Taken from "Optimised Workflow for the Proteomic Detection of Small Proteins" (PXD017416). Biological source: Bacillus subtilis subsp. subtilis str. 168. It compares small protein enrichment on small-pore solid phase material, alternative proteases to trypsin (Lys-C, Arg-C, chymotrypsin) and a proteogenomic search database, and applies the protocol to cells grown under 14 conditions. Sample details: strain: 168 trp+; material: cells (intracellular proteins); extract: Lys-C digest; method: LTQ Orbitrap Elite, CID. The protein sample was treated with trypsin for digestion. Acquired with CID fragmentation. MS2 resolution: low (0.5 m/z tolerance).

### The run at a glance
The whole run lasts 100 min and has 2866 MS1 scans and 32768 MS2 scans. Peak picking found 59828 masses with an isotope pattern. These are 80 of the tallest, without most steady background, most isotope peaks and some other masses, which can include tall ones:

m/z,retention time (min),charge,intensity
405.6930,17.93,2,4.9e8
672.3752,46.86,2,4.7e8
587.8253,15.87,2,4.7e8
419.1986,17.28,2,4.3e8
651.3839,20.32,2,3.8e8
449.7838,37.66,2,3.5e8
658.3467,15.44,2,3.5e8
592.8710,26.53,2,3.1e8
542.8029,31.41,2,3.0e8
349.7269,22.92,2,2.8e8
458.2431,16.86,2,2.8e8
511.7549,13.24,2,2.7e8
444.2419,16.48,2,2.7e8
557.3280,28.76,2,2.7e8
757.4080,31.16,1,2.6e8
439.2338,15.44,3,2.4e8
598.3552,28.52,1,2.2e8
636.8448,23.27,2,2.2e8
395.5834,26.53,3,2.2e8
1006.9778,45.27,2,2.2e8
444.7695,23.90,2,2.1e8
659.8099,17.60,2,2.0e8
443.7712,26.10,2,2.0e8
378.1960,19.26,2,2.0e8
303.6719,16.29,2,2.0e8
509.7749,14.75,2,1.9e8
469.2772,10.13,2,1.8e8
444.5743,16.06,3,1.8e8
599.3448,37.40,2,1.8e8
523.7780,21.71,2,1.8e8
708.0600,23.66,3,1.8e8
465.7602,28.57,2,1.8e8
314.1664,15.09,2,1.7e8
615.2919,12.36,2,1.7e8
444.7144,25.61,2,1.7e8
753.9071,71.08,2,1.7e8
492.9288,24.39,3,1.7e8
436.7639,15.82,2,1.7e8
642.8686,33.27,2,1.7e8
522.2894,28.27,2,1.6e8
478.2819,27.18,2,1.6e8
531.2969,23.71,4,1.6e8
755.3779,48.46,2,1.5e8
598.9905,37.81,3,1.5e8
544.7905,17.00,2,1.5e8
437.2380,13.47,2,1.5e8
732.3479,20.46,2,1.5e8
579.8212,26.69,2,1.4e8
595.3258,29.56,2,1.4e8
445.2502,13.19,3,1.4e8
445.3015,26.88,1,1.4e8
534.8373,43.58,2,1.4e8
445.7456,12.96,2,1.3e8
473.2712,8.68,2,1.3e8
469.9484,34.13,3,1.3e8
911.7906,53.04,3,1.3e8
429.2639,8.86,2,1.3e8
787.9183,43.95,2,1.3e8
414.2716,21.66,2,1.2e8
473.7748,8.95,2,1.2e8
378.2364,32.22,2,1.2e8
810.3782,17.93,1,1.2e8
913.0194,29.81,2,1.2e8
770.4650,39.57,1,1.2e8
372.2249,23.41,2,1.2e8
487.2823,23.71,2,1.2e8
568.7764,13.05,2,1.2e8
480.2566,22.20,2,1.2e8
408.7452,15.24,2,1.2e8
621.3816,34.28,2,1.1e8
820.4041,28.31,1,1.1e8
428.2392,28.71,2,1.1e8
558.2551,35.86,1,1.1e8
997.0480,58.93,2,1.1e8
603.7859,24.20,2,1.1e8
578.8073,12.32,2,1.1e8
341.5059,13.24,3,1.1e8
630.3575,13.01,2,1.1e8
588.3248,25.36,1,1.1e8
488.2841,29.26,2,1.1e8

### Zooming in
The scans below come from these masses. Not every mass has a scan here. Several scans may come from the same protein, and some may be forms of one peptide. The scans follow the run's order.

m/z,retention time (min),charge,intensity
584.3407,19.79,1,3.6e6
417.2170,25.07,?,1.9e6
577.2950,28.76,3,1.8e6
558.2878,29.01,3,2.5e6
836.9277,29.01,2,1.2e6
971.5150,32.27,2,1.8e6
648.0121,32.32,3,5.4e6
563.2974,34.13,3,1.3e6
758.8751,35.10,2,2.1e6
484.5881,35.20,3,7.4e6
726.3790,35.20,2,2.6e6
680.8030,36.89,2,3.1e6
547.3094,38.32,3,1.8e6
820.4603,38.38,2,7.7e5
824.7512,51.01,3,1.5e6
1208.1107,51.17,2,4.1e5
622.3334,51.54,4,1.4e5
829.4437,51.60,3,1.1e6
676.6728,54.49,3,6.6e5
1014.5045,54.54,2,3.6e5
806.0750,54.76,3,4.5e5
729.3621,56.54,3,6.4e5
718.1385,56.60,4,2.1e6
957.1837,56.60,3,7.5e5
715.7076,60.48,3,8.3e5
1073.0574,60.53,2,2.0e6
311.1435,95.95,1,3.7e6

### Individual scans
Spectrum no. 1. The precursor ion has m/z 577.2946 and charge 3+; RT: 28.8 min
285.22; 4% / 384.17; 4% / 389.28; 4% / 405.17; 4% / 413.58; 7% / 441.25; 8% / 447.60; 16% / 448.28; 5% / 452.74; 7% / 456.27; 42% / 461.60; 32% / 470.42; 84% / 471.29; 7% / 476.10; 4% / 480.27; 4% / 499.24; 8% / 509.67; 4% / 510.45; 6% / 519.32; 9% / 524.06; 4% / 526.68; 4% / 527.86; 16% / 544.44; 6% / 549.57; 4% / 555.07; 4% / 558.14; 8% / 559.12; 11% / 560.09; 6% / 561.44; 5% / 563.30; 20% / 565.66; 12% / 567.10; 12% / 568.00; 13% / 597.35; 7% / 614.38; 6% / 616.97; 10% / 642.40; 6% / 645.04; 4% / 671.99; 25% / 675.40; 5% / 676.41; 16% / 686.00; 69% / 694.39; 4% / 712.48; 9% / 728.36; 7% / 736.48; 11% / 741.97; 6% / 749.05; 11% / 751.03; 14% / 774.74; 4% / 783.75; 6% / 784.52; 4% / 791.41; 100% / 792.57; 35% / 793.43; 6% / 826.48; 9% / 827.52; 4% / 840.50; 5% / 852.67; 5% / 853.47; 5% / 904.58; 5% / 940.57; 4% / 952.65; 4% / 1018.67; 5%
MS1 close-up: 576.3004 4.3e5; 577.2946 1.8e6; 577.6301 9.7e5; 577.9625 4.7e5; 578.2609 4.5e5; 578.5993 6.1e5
What it could be:
1) GRAGVGVDNIDIDEATK, 99%
Fragment annotation: b3 285.22; b5 441.25; y4 448.28; y8(2+) 452.74; b10(2+) 470.42; b6-H2O 480.27; b11(2+) 527.86; y5 563.30; b7 597.35; y11(2+) 616.97; y6 676.41; y13-H2O(2+) 686.00; b8-H2O 694.39; b8 712.48; b15(2+) 741.97; y7 791.41; b9 826.48; b9+i 827.52; y8 904.58; y9 1018.67

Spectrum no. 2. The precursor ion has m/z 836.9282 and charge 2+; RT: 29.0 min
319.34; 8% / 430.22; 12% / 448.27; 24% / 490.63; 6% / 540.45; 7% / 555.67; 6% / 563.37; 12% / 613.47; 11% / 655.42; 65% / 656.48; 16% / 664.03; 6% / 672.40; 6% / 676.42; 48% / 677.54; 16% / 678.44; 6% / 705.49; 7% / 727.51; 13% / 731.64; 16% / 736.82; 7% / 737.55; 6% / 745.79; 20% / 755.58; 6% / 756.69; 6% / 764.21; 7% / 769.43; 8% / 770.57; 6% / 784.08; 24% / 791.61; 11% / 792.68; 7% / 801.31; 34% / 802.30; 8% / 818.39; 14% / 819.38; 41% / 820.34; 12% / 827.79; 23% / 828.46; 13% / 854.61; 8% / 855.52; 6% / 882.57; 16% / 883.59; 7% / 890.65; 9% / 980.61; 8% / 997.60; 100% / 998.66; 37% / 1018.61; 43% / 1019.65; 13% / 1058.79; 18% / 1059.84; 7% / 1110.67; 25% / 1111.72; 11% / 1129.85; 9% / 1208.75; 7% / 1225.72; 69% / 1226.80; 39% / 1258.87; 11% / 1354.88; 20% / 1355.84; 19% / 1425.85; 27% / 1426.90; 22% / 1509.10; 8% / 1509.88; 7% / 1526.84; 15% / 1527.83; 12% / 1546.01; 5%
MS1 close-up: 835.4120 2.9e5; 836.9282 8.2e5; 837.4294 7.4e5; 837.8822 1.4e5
Relative to scan 1, the neutral mass is about 57.02 Da lighter. Recurring here: scan 1's y4, y5, y6, y7 and y9. Shifted by that mass: scan 1's b7 to 540.45 (b6 here), b8 to 655.42 (b7 here), b9 to 769.43 (b8 here).
What it could be:
1) RAGVGVDNIDIDEATK, 99%
Fragment annotation: y3 319.34; y4-H2O 430.22; y4 448.27; b6 540.45; y5 563.37; b12(2+) 613.47; b7 655.42; b7+i 656.48; y6 676.42; y6+i 677.54; b8 769.43; y7 791.61; y7+i 792.68; a9 854.61; b9 882.57; b9+i 883.59; b10-NH3 980.61; b10 997.60; b10+i 998.66; y9 1018.61; y9+i 1019.65; b11 1110.67; b11+i 1111.72; b12-NH3 1208.75; b12 1225.72; b12+i 1226.80; b13 1354.88; b13+i 1355.84; b14 1425.85; b14+i 1426.90; b15 1526.84; b15+i 1527.83

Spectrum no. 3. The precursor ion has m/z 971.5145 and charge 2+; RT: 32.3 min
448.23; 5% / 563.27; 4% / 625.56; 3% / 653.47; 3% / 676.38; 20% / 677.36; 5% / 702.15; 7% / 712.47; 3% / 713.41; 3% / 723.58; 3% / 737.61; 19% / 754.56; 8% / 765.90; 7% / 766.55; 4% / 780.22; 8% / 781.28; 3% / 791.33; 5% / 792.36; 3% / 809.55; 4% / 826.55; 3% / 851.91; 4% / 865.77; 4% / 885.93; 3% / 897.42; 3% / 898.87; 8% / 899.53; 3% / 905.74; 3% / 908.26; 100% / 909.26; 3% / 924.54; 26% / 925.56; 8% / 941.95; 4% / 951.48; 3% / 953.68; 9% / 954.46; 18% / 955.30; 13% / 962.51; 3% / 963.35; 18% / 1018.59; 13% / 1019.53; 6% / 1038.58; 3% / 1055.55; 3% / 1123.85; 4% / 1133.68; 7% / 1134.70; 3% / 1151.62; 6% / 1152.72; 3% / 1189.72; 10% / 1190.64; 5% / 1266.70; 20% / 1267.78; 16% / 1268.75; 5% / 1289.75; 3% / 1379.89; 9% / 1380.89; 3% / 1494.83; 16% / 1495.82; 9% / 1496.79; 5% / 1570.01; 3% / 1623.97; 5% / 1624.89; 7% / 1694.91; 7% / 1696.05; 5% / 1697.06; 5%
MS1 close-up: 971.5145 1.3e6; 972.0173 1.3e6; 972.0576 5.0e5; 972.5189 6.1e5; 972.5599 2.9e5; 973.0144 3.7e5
Relative to scan 1, this peptide measures about 212.15 Da heavier. Recurring here: scan 1's y4, y5, y6, y7 and y9. Shifted by that mass: that scan's b5 to 653.47 (b7 here), b7 to 809.55 (b9 here), b8 to 924.54 (b10 here), b9 to 1038.58 (b11 here).
What it could be:
1) IVGRAGVGVDNIDIDEATK, 99%
Fragment annotation: y4 448.23; y5 563.27; b7 653.47; y6 676.38; y6+i 677.36; y14(2+) 723.58; y7 791.33; y7+i 792.36; b9 809.55; b10 924.54; b10+i 925.56; parent-H2O(2+) 962.51; parent-NH3(2+) 963.35; y9 1018.59; y9+i 1019.53; b11 1038.58; b12 1151.62; b12+i 1152.72; b13 1266.70; b13+i 1267.78; y12 1289.75; b14 1379.89; b14+i 1380.89; b15 1494.83; b15+i 1495.82; b16 1623.97; b17 1694.91; b17+i 1696.05

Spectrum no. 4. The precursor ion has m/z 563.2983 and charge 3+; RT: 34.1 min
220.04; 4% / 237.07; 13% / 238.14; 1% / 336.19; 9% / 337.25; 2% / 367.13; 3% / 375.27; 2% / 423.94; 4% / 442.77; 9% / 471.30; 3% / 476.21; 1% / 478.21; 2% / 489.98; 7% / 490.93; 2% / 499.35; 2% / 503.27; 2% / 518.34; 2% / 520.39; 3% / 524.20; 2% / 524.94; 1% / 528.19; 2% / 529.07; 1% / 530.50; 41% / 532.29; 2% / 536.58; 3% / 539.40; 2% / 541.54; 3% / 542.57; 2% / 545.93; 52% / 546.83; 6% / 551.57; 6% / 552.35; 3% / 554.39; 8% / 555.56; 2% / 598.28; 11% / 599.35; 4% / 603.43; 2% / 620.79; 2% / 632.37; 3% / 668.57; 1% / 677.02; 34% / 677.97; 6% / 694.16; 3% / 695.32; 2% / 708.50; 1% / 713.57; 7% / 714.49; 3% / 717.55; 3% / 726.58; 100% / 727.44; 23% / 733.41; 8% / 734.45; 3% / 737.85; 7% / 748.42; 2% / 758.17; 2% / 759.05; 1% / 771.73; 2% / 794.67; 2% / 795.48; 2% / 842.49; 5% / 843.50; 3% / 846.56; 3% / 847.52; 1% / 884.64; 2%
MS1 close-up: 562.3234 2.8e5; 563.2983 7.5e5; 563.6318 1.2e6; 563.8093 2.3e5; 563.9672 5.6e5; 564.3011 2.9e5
What it could be:
1) VHVFDPFLTEERAK, 99%
Fragment annotation: b2 237.07; b3 336.19; y7(2+) 423.94; y4 503.27; y13(3+) 530.50; y9(2+) 545.93; b5 598.28; b5+i 599.35; y10(2+) 603.43; y5 632.37; y11(2+) 677.02; y12(2+) 726.58; y6 733.41; y6+i 734.45; b7 842.49; b7+i 843.50; y7 846.56; y7+i 847.52

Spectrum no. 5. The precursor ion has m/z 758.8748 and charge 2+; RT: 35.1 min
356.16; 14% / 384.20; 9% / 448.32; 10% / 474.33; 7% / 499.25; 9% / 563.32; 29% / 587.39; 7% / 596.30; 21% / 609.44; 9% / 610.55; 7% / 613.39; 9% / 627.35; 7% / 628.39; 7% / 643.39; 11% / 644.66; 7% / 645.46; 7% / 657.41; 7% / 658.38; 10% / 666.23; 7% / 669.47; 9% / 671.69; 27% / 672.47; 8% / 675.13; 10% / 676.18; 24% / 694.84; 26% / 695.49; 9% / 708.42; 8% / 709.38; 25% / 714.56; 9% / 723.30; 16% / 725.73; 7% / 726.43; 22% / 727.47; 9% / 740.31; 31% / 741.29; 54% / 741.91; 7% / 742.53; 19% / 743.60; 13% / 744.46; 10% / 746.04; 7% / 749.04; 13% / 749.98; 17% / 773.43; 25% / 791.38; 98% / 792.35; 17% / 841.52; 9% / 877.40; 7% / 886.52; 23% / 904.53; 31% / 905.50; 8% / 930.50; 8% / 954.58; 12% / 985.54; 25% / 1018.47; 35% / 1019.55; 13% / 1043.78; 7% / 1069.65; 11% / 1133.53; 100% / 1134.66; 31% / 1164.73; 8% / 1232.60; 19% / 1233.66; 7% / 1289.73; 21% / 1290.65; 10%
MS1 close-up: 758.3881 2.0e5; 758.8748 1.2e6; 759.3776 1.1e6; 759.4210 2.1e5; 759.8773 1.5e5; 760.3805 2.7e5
Against scan 2, this peptide measures about 156.11 Da lighter. Shared peaks include scan 2's y4, y5, y7 and y9. Shifted by that mass: that scan's b6 to 384.20 (b5 here), b7 to 499.25 (b6 here), b8 to 613.39 (b7 here), b9 to 726.43 (b8 here), b10 to 841.52 (b9 here).
What it could be:
1) AGVGVDNIDIDEATK, 99%
Fragment annotation: a5 356.16; b5 384.20; y4 448.32; b6 499.25; y5 563.32; b7-NH3 596.30; b7 613.39; y6-H2O 658.38; y13(2+) 694.84; b8-H2O 708.42; b8-NH3 709.38; y14(2+) 723.30; b8 726.43; b8+i 727.47; parent-H2O(2+) 749.98; y7 791.38; y7+i 792.35; b9 841.52; y8 904.53; y8+i 905.50; b10 954.58; y9 1018.47; y9+i 1019.55; b11 1069.65; y10 1133.53; y10+i 1134.66; y11 1232.60; y11+i 1233.66; y12 1289.73; y12+i 1290.65

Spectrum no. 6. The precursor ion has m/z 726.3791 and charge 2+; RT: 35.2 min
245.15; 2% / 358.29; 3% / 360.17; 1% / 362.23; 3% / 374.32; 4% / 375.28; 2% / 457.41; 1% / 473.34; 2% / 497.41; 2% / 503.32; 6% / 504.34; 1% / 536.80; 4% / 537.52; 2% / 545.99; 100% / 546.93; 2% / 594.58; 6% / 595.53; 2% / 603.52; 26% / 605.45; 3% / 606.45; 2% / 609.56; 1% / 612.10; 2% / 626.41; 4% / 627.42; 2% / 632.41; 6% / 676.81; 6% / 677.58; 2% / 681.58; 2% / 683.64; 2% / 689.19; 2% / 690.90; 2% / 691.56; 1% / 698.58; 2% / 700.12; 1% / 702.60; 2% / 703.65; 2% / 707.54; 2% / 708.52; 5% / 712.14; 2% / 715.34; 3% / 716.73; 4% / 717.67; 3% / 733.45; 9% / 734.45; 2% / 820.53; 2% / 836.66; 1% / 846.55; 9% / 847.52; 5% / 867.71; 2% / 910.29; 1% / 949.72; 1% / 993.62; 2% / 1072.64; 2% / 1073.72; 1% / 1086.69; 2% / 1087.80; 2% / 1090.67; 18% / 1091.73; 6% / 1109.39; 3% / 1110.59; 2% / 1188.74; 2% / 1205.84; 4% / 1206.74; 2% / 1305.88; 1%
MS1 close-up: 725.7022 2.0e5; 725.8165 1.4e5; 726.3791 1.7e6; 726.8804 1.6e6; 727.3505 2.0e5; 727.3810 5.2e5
Relative to scan 4, the neutral mass is about 236.13 Da lighter. Recurring here: that scan's y4, y5, y6, y7, y9(2+), y10(2+) and y11(2+). Moved by the same mass: that scan's b5 to 362.23 (b3 here).
What it could be:
1) VFDPFLTEERAK, 99%
Fragment annotation: y6-H2O(2+) 358.29; b3 362.23; y3 374.32; y4 503.32; y4+i 504.34; y9(2+) 545.99; y10(2+) 603.52; y5 632.41; y11(2+) 676.81; y6 733.45; y6+i 734.45; b7 820.53; y7 846.55; y7+i 847.52; y8 993.62; y9 1090.67; y9+i 1091.73; y10-NH3 1188.74

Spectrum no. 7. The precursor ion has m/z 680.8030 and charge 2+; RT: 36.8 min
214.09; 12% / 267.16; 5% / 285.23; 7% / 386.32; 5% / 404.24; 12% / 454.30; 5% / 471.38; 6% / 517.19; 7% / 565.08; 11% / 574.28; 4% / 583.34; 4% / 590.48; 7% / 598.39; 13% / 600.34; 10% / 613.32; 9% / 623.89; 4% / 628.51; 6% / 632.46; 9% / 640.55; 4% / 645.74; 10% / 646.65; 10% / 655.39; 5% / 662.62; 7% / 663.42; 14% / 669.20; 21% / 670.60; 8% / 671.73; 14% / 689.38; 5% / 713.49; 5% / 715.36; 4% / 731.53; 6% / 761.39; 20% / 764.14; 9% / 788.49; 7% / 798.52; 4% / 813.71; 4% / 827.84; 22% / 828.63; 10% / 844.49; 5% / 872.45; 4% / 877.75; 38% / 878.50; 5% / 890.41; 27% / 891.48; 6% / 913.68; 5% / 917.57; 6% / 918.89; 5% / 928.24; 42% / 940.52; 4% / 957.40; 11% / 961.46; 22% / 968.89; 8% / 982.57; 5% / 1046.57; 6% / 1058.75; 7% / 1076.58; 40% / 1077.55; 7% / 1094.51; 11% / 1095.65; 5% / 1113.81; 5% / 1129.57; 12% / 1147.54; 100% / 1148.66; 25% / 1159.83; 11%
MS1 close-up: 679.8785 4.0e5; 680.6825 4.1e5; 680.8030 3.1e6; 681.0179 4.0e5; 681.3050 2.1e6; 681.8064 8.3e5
What it could be:
1) NVADAEDELHTF, 99%
Fragment annotation: b2 214.09; b3 285.23; y3-H2O 386.32; y3 404.24; b5-NH3 454.30; b5 471.38; y4 517.19; y10(2+) 574.28; b6-NH3 583.34; b11(2+) 598.39; b6 600.34; y11(2+) 623.89; parent-H2O(2+) 671.73; b7 715.36; y6 761.39; b8 844.49; y7-H2O 872.45; y7 890.41; y7+i 891.48; b9-NH3 940.52; b9 957.40; y8 961.46; y9 1076.58; b10 1094.51; b10+i 1095.65; y10-H2O 1129.57; y10 1147.54; y10+i 1148.66

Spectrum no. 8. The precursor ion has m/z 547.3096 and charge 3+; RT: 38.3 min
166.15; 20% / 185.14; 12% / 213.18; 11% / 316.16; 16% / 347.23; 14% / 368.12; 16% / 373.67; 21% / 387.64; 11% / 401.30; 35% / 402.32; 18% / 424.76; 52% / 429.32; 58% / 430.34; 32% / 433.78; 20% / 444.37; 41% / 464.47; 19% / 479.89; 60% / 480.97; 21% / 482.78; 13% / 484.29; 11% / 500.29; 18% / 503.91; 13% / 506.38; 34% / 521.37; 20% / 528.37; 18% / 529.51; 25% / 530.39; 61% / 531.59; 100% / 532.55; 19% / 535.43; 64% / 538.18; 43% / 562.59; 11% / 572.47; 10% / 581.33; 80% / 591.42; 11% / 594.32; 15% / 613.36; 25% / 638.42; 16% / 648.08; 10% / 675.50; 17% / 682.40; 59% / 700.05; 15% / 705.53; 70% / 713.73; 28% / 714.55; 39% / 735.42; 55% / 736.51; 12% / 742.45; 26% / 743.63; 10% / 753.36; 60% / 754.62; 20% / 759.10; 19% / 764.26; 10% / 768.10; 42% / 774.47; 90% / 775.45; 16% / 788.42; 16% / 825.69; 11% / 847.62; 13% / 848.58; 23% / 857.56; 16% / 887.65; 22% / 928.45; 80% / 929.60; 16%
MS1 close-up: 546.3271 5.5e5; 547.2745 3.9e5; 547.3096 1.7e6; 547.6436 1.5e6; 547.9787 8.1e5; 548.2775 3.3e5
What it could be:
1) LVDHPLVIATPHLGAS, 99%
Fragment annotation: a2 185.14; b2 213.18; y4 347.23; y9(2+) 433.78; b8(2+) 444.37; b9(2+) 479.89; y5 484.29; b10(2+) 530.39; y6 581.33; b6 675.50; y7 682.40; y14(2+) 714.55; y8 753.36; b15-H2O(2+) 759.10; y15(2+) 764.26; b15(2+) 768.10; b7 774.47; b7+i 775.45; b8 887.65

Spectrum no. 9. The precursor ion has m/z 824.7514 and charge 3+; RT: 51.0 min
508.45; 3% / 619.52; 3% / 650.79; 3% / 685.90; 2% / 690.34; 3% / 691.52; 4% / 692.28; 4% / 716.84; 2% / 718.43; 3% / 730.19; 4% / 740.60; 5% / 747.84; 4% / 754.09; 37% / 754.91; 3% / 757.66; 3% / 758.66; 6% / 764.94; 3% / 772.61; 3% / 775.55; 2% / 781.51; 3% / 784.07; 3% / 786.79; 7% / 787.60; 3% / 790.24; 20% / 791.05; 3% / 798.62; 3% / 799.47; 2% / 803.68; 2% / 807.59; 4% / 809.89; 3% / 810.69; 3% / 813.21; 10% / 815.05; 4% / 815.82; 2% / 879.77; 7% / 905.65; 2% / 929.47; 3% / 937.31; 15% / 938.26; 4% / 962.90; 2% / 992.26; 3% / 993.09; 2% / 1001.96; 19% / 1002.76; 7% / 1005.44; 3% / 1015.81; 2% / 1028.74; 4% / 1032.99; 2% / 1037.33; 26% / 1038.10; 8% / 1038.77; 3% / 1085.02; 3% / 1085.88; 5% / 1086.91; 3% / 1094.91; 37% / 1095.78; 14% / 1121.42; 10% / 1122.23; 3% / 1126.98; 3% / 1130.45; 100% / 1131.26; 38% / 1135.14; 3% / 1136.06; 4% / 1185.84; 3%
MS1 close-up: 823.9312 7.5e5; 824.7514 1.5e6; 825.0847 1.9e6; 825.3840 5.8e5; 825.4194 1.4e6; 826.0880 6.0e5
What it could be: not identified

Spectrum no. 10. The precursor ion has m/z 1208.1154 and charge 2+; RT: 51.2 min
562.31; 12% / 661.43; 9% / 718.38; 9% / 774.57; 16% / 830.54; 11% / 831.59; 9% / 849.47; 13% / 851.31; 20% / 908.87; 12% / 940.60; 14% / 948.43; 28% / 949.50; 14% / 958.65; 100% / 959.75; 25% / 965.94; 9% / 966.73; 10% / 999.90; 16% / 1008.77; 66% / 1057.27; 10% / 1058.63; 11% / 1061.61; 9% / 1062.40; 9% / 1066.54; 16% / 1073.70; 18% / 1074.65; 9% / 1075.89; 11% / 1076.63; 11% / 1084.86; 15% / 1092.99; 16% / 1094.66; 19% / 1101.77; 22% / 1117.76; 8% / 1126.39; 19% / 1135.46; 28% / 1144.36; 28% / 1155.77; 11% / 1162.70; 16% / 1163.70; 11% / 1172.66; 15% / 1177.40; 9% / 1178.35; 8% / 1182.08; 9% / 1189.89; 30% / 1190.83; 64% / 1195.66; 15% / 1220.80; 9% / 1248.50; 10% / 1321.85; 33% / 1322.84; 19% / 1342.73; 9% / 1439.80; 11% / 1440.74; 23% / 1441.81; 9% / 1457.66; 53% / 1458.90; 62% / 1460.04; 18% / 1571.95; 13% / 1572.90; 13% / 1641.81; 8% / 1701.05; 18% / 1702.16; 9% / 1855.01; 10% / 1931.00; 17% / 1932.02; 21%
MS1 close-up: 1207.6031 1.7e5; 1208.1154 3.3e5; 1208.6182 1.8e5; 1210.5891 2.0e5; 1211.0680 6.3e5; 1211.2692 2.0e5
Against scan 7, the neutral mass is about 1054.62 Da heavier. Shared peaks include scan 7's b10. Moved by the same mass, divided by the ion's charge: that scan's y3 to 1458.90 (y13 here), y4 to 1571.95 (y14 here), y10(2+) to 1101.77 (y20(2+) here).
What it could be:
1) NVADAEDELHTFDALLVRSATK, 99%
Fragment annotation: y5 562.31; y6 or y12(2+) 661.43; y7 774.57; y15(2+) 851.31; b9-NH3 or y9-H2O 940.60; y9 958.65; y9+i 959.75; y18(2+) 1008.77; a10 1066.54; y10 1073.70; y10+i 1074.65; b10-H2O 1076.63; b20(2+) 1084.86; b10 1094.66; y20(2+) 1101.77; b11 1195.66; y11 1220.80; y12 1321.85; y12+i 1322.84; b12 1342.73; b13 1457.66; y13 1458.90; y13+i 1460.04; y14 1571.95; y14+i 1572.90; b15 1641.81; y15 1701.05; y15+i 1702.16

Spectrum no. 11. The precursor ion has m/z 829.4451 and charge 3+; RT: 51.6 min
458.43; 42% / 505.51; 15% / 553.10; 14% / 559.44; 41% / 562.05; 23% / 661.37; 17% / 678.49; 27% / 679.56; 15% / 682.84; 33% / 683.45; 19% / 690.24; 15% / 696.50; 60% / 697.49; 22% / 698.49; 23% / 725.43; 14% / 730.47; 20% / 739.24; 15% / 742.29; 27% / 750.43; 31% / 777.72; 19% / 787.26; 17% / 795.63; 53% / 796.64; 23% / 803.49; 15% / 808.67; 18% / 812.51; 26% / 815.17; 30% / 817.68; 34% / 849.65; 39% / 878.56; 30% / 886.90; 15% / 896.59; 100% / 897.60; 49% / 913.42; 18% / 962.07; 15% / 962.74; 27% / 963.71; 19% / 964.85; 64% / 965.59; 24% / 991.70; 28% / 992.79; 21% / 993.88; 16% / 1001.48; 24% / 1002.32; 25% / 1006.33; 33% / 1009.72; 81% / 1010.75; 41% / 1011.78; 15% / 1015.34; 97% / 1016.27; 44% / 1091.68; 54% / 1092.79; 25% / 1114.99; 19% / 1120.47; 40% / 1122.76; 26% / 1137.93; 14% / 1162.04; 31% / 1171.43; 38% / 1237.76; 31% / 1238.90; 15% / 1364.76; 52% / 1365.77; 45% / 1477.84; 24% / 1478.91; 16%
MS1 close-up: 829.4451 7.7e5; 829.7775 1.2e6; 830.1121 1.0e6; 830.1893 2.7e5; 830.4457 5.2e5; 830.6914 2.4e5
What it could be:
1) SRTFEEVLESADIITVHTPLTK, 99%
Fragment annotation: y4 458.43; y9(2+) 505.51; y5 559.44; y10(2+) 562.05; y6-H2O 678.49; y6-H2O+i 679.56; b12(2+) 682.84; y6 696.50; y6+i 697.49; y13(2+) 698.49; b13-H2O(2+) 730.47; b6 750.43; y7 795.63; y7+i 796.64; b7 849.65; y8 896.59; y8+i 897.60; b8 962.74; b8+i 963.71; b17(2+) 964.85; y9-H2O 991.70; y9-H2O+i 992.79; y9 1009.72; y9+i 1010.75; b18(2+) 1015.34; b9 1091.68; b9+i 1092.79; b20(2+) 1120.47; y10 1122.76; y11 1237.76; y11+i 1238.90; b12 1364.76; b12+i 1365.77; b13 1477.84; b13+i 1478.91

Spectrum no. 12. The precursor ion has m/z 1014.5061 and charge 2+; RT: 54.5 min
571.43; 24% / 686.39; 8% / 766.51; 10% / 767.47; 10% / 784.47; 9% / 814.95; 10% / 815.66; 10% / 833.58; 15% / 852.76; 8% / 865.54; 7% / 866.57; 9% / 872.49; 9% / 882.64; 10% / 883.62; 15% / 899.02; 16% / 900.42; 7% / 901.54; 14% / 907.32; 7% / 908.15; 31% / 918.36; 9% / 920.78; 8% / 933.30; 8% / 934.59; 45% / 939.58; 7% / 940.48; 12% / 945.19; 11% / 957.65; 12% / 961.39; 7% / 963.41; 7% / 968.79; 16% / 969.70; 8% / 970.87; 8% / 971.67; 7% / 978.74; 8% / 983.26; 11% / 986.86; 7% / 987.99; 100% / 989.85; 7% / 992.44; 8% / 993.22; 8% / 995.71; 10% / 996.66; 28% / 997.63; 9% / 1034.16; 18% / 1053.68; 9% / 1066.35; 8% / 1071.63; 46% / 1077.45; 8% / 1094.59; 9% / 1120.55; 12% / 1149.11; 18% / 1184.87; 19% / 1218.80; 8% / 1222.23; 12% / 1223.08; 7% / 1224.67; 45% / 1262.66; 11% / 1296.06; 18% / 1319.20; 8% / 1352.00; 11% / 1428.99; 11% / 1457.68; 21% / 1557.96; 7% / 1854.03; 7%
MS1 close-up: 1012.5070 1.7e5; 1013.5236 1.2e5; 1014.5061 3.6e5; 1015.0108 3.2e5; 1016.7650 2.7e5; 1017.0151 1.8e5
Against scan 10, the neutral mass is about 387.22 Da lighter. Shared peaks include that scan's b10 and b13. Moved by the same mass: scan 10's y9 to 571.43 (y5 here), y10 to 686.39 (y6 here), y11 to 833.58 (y7 here), y12 to 934.59 (y8 here), y13 to 1071.63 (y9 here).
What it could be:
1) NVADAEDELHTFDALLVR, 99%
Fragment annotation: y5 571.43; y6 686.39; y14(2+) 814.95; y7 833.58; y15(2+) 872.49; y16-H2O(2+) 899.02; y16(2+) 908.15; y8 934.59; b9-H2O 939.58; b9-NH3 940.48; y17(2+) or b9 957.65; y9-H2O 1053.68; y9 1071.63; b10-NH3 1077.45; b10 1094.59; y10 1184.87; b13 1457.68; y13 1557.96; b17 1854.03

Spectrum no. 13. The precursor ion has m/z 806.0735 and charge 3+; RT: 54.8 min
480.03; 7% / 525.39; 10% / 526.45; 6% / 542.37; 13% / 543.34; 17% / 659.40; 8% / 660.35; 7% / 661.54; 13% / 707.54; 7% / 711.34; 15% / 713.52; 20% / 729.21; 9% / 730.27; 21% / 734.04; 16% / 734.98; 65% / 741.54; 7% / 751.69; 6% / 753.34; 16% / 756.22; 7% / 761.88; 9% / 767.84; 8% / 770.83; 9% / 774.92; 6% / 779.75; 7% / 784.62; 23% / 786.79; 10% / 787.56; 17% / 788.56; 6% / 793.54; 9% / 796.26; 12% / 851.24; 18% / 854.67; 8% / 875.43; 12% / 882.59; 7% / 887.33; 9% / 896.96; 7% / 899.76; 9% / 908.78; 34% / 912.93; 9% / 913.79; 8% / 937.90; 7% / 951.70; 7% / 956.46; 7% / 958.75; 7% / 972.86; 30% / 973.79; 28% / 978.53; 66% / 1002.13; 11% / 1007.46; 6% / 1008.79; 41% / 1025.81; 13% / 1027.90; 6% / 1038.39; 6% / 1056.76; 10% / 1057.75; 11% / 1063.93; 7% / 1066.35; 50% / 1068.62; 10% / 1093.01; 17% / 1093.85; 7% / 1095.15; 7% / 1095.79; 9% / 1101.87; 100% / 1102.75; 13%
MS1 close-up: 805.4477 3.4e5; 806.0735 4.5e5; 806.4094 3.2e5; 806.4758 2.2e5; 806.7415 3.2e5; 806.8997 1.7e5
What it could be:
1) N(+0.98)VADAEDELHTFDALLVRSATK, 35%
2) NVADAEDELHTFDALLVRSATK with an M+1 precursor, 30%
3) other, 35%
Fragment annotation for the leading candidate: y6 or y12(2+) 661.54; y19(3+) 711.34; y13(2+) or b13(2+) 730.27; y20(3+) 734.98; y14(2+) 786.79; y15(2+) 851.24; y16(2+) 908.78; y9 958.75; y17(2+) 972.86; y18(2+) 1008.79; y19(2+) 1066.35; y20(2+) 1101.87

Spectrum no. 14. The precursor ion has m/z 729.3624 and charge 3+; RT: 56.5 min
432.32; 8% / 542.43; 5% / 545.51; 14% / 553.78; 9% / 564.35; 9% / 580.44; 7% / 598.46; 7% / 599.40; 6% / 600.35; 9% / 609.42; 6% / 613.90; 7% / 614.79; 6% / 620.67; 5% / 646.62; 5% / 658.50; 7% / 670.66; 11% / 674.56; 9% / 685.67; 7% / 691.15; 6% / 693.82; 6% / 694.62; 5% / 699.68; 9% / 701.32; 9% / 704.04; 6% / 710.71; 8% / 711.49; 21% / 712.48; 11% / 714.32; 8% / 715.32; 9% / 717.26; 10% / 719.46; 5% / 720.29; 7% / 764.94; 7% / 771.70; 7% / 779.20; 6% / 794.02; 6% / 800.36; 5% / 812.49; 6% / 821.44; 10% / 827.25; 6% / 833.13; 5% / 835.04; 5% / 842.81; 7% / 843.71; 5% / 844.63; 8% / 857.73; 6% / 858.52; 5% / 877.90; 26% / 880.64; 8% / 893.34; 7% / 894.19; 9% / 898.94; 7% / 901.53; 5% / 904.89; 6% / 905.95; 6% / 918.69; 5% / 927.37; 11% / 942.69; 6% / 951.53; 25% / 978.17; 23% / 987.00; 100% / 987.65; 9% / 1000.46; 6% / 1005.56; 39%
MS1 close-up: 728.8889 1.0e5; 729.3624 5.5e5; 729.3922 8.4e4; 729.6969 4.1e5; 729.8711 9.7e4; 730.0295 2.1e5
Compared with scan 12, the neutral mass is about 158.07 Da heavier. Shifted by that mass, divided by the ion's charge: that scan's y6 to 844.63 (y8 here), y14(2+) to 894.19 (y16(2+) here), y15(2+) to 951.53 (y17(2+) here), y16(2+) to 987.00 (y18(2+) here).
What it could be:
1) NVADAEDELHTFDALLVRSA, 99%
Fragment annotation: y4 432.32; y5 545.51; b6 600.35; y6 658.50; y7-H2O 711.49; y7-H2O+i 712.48; b7 715.32; b14(2+) 764.94; y14(2+) 794.02; b15(2+) 821.44; y8 844.63; b16(2+) 877.90; y16(2+) 894.19; y17(2+) 951.53; y18(2+) 987.00; b18(2+) 1005.56

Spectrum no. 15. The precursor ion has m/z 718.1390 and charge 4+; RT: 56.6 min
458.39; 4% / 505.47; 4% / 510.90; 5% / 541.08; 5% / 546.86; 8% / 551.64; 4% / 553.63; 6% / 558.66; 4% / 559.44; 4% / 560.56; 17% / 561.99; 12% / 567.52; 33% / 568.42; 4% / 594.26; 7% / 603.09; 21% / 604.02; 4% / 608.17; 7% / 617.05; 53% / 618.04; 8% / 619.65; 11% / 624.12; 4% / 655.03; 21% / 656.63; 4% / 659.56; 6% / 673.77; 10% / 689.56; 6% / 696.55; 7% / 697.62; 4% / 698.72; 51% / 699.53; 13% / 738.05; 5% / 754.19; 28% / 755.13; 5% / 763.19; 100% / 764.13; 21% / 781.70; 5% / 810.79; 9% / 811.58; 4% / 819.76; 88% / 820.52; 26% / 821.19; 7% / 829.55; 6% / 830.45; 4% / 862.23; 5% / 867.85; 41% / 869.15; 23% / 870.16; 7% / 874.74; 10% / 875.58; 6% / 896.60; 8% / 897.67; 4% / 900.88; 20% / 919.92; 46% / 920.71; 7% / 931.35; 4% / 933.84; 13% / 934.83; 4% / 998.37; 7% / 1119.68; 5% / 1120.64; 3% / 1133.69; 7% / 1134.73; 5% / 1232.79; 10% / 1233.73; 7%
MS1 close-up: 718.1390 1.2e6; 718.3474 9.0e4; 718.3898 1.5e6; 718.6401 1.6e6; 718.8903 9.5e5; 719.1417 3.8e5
Against scan 11, the neutral mass is about 383.21 Da heavier. Recurring here: that scan's y4, y6, y8, y10(2+) and y13(2+). Moved by the same mass, divided by the ion's charge: that scan's b6 to 1133.69 (b10 here), b7 to 1232.79 (b11 here), b12(2+) to 874.74 (b16(2+) here).
What it could be:
1) IGVNSRTFEEVLESADIITVHTPLTK, 99%
Fragment annotation: y4 458.39; y10(2+) 561.99; b10(2+) 567.52; b11(2+) 617.05; y11(2+) 619.65; y12(2+) 655.03; b12(2+) 673.77; y6 696.55; y6+i 697.62; y13(2+) 698.72; b13(2+) 738.05; y14-H2O(2+) 754.19; y14(2+) 763.19; y15(2+) 819.76; y23(3+) 867.85; y16(2+) 869.15; b16(2+) 874.74; y8 896.60; y8+i 897.67; y24(3+) 900.88; y25(3+) 919.92; y17(2+) 933.84; b10 1133.69; b10+i 1134.73; b11 1232.79; b11+i 1233.73

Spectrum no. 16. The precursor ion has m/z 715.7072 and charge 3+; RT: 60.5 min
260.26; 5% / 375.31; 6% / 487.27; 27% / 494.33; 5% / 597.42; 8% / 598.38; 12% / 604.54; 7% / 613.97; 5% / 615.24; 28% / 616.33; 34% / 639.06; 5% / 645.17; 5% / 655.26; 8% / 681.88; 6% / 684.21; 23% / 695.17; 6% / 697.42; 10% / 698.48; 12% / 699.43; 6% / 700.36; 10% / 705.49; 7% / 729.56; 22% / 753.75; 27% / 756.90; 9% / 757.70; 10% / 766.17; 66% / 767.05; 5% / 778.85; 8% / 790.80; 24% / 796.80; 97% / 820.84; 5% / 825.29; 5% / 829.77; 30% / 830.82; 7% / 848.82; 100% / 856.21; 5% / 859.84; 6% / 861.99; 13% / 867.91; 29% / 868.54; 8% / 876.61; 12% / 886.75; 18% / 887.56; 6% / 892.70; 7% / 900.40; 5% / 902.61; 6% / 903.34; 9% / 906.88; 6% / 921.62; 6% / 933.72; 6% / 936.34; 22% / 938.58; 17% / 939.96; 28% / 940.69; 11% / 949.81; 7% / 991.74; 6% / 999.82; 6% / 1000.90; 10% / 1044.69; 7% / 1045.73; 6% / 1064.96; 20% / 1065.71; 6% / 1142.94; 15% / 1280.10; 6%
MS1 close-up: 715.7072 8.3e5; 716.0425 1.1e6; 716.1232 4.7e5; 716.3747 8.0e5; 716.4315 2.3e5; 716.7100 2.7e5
What it could be:
1) SNDGLQPLIESDFIEIVQK, 99%
Fragment annotation: b5 or y4 487.27; b6-H2O 597.42; y5-H2O or b6-NH3 598.38; y10(2+) 604.54; b6 615.24; y5 616.33; y6 729.56; y13(2+) 766.17; b8 825.29; b15(2+) or y14(2+) 829.77; y7 876.61; y15(2+) or b16(2+) 886.75; b17(2+) 936.34; b9 938.58

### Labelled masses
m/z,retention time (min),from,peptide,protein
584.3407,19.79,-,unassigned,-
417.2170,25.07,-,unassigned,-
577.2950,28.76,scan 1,GRAGVGVDNIDIDEATK,serA
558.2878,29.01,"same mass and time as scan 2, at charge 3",RAGVGVDNIDIDEATK,serA
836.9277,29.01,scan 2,RAGVGVDNIDIDEATK,serA
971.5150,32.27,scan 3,IVGRAGVGVDNIDIDEATK,serA
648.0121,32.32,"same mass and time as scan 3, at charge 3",IVGRAGVGVDNIDIDEATK,serA
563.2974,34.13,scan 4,VHVFDPFLTEERAK,serA
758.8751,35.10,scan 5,AGVGVDNIDIDEATK,serA
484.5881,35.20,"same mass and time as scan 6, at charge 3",VFDPFLTEERAK,serA
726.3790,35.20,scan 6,VFDPFLTEERAK,serA
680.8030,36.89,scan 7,NVADAEDELHTF,serA
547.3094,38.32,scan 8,LVDHPLVIATPHLGAS,serA
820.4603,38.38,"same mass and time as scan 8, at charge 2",LVDHPLVIATPHLGAS,serA
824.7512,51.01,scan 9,unassigned,-
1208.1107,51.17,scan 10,NVADAEDELHTFDALLVRSATK,serA
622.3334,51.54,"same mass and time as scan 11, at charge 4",SRTFEEVLESADIITVHTPLTK,serA
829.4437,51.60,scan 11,SRTFEEVLESADIITVHTPLTK,serA
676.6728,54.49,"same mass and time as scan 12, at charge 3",NVADAEDELHTFDALLVR,serA
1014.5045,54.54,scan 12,NVADAEDELHTFDALLVR,serA
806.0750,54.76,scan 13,N(+0.98)VADAEDELHTFDALLVRSATK (only a guess),"serA, if the peptide is right"
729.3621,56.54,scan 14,NVADAEDELHTFDALLVRSA,serA
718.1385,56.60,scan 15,IGVNSRTFEEVLESADIITVHTPLTK,serA
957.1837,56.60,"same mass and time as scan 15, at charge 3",IGVNSRTFEEVLESADIITVHTPLTK,serA
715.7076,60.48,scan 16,SNDGLQPLIESDFIEIVQK,serA
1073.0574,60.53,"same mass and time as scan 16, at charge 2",SNDGLQPLIESDFIEIVQK,serA
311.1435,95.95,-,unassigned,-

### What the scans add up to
- Scans 1, 2, 3, 4, 5, 6, 7, 8, 10, 11, 12, 14, 15 and 16: 14 peptides of D-3-phosphoglycerate dehydrogenase (serA, P35136). These scans cover residues 11-51, 65-83, 164-177, 179-204 and 265-280 of its 525 residues. Scan 13 may belong here too.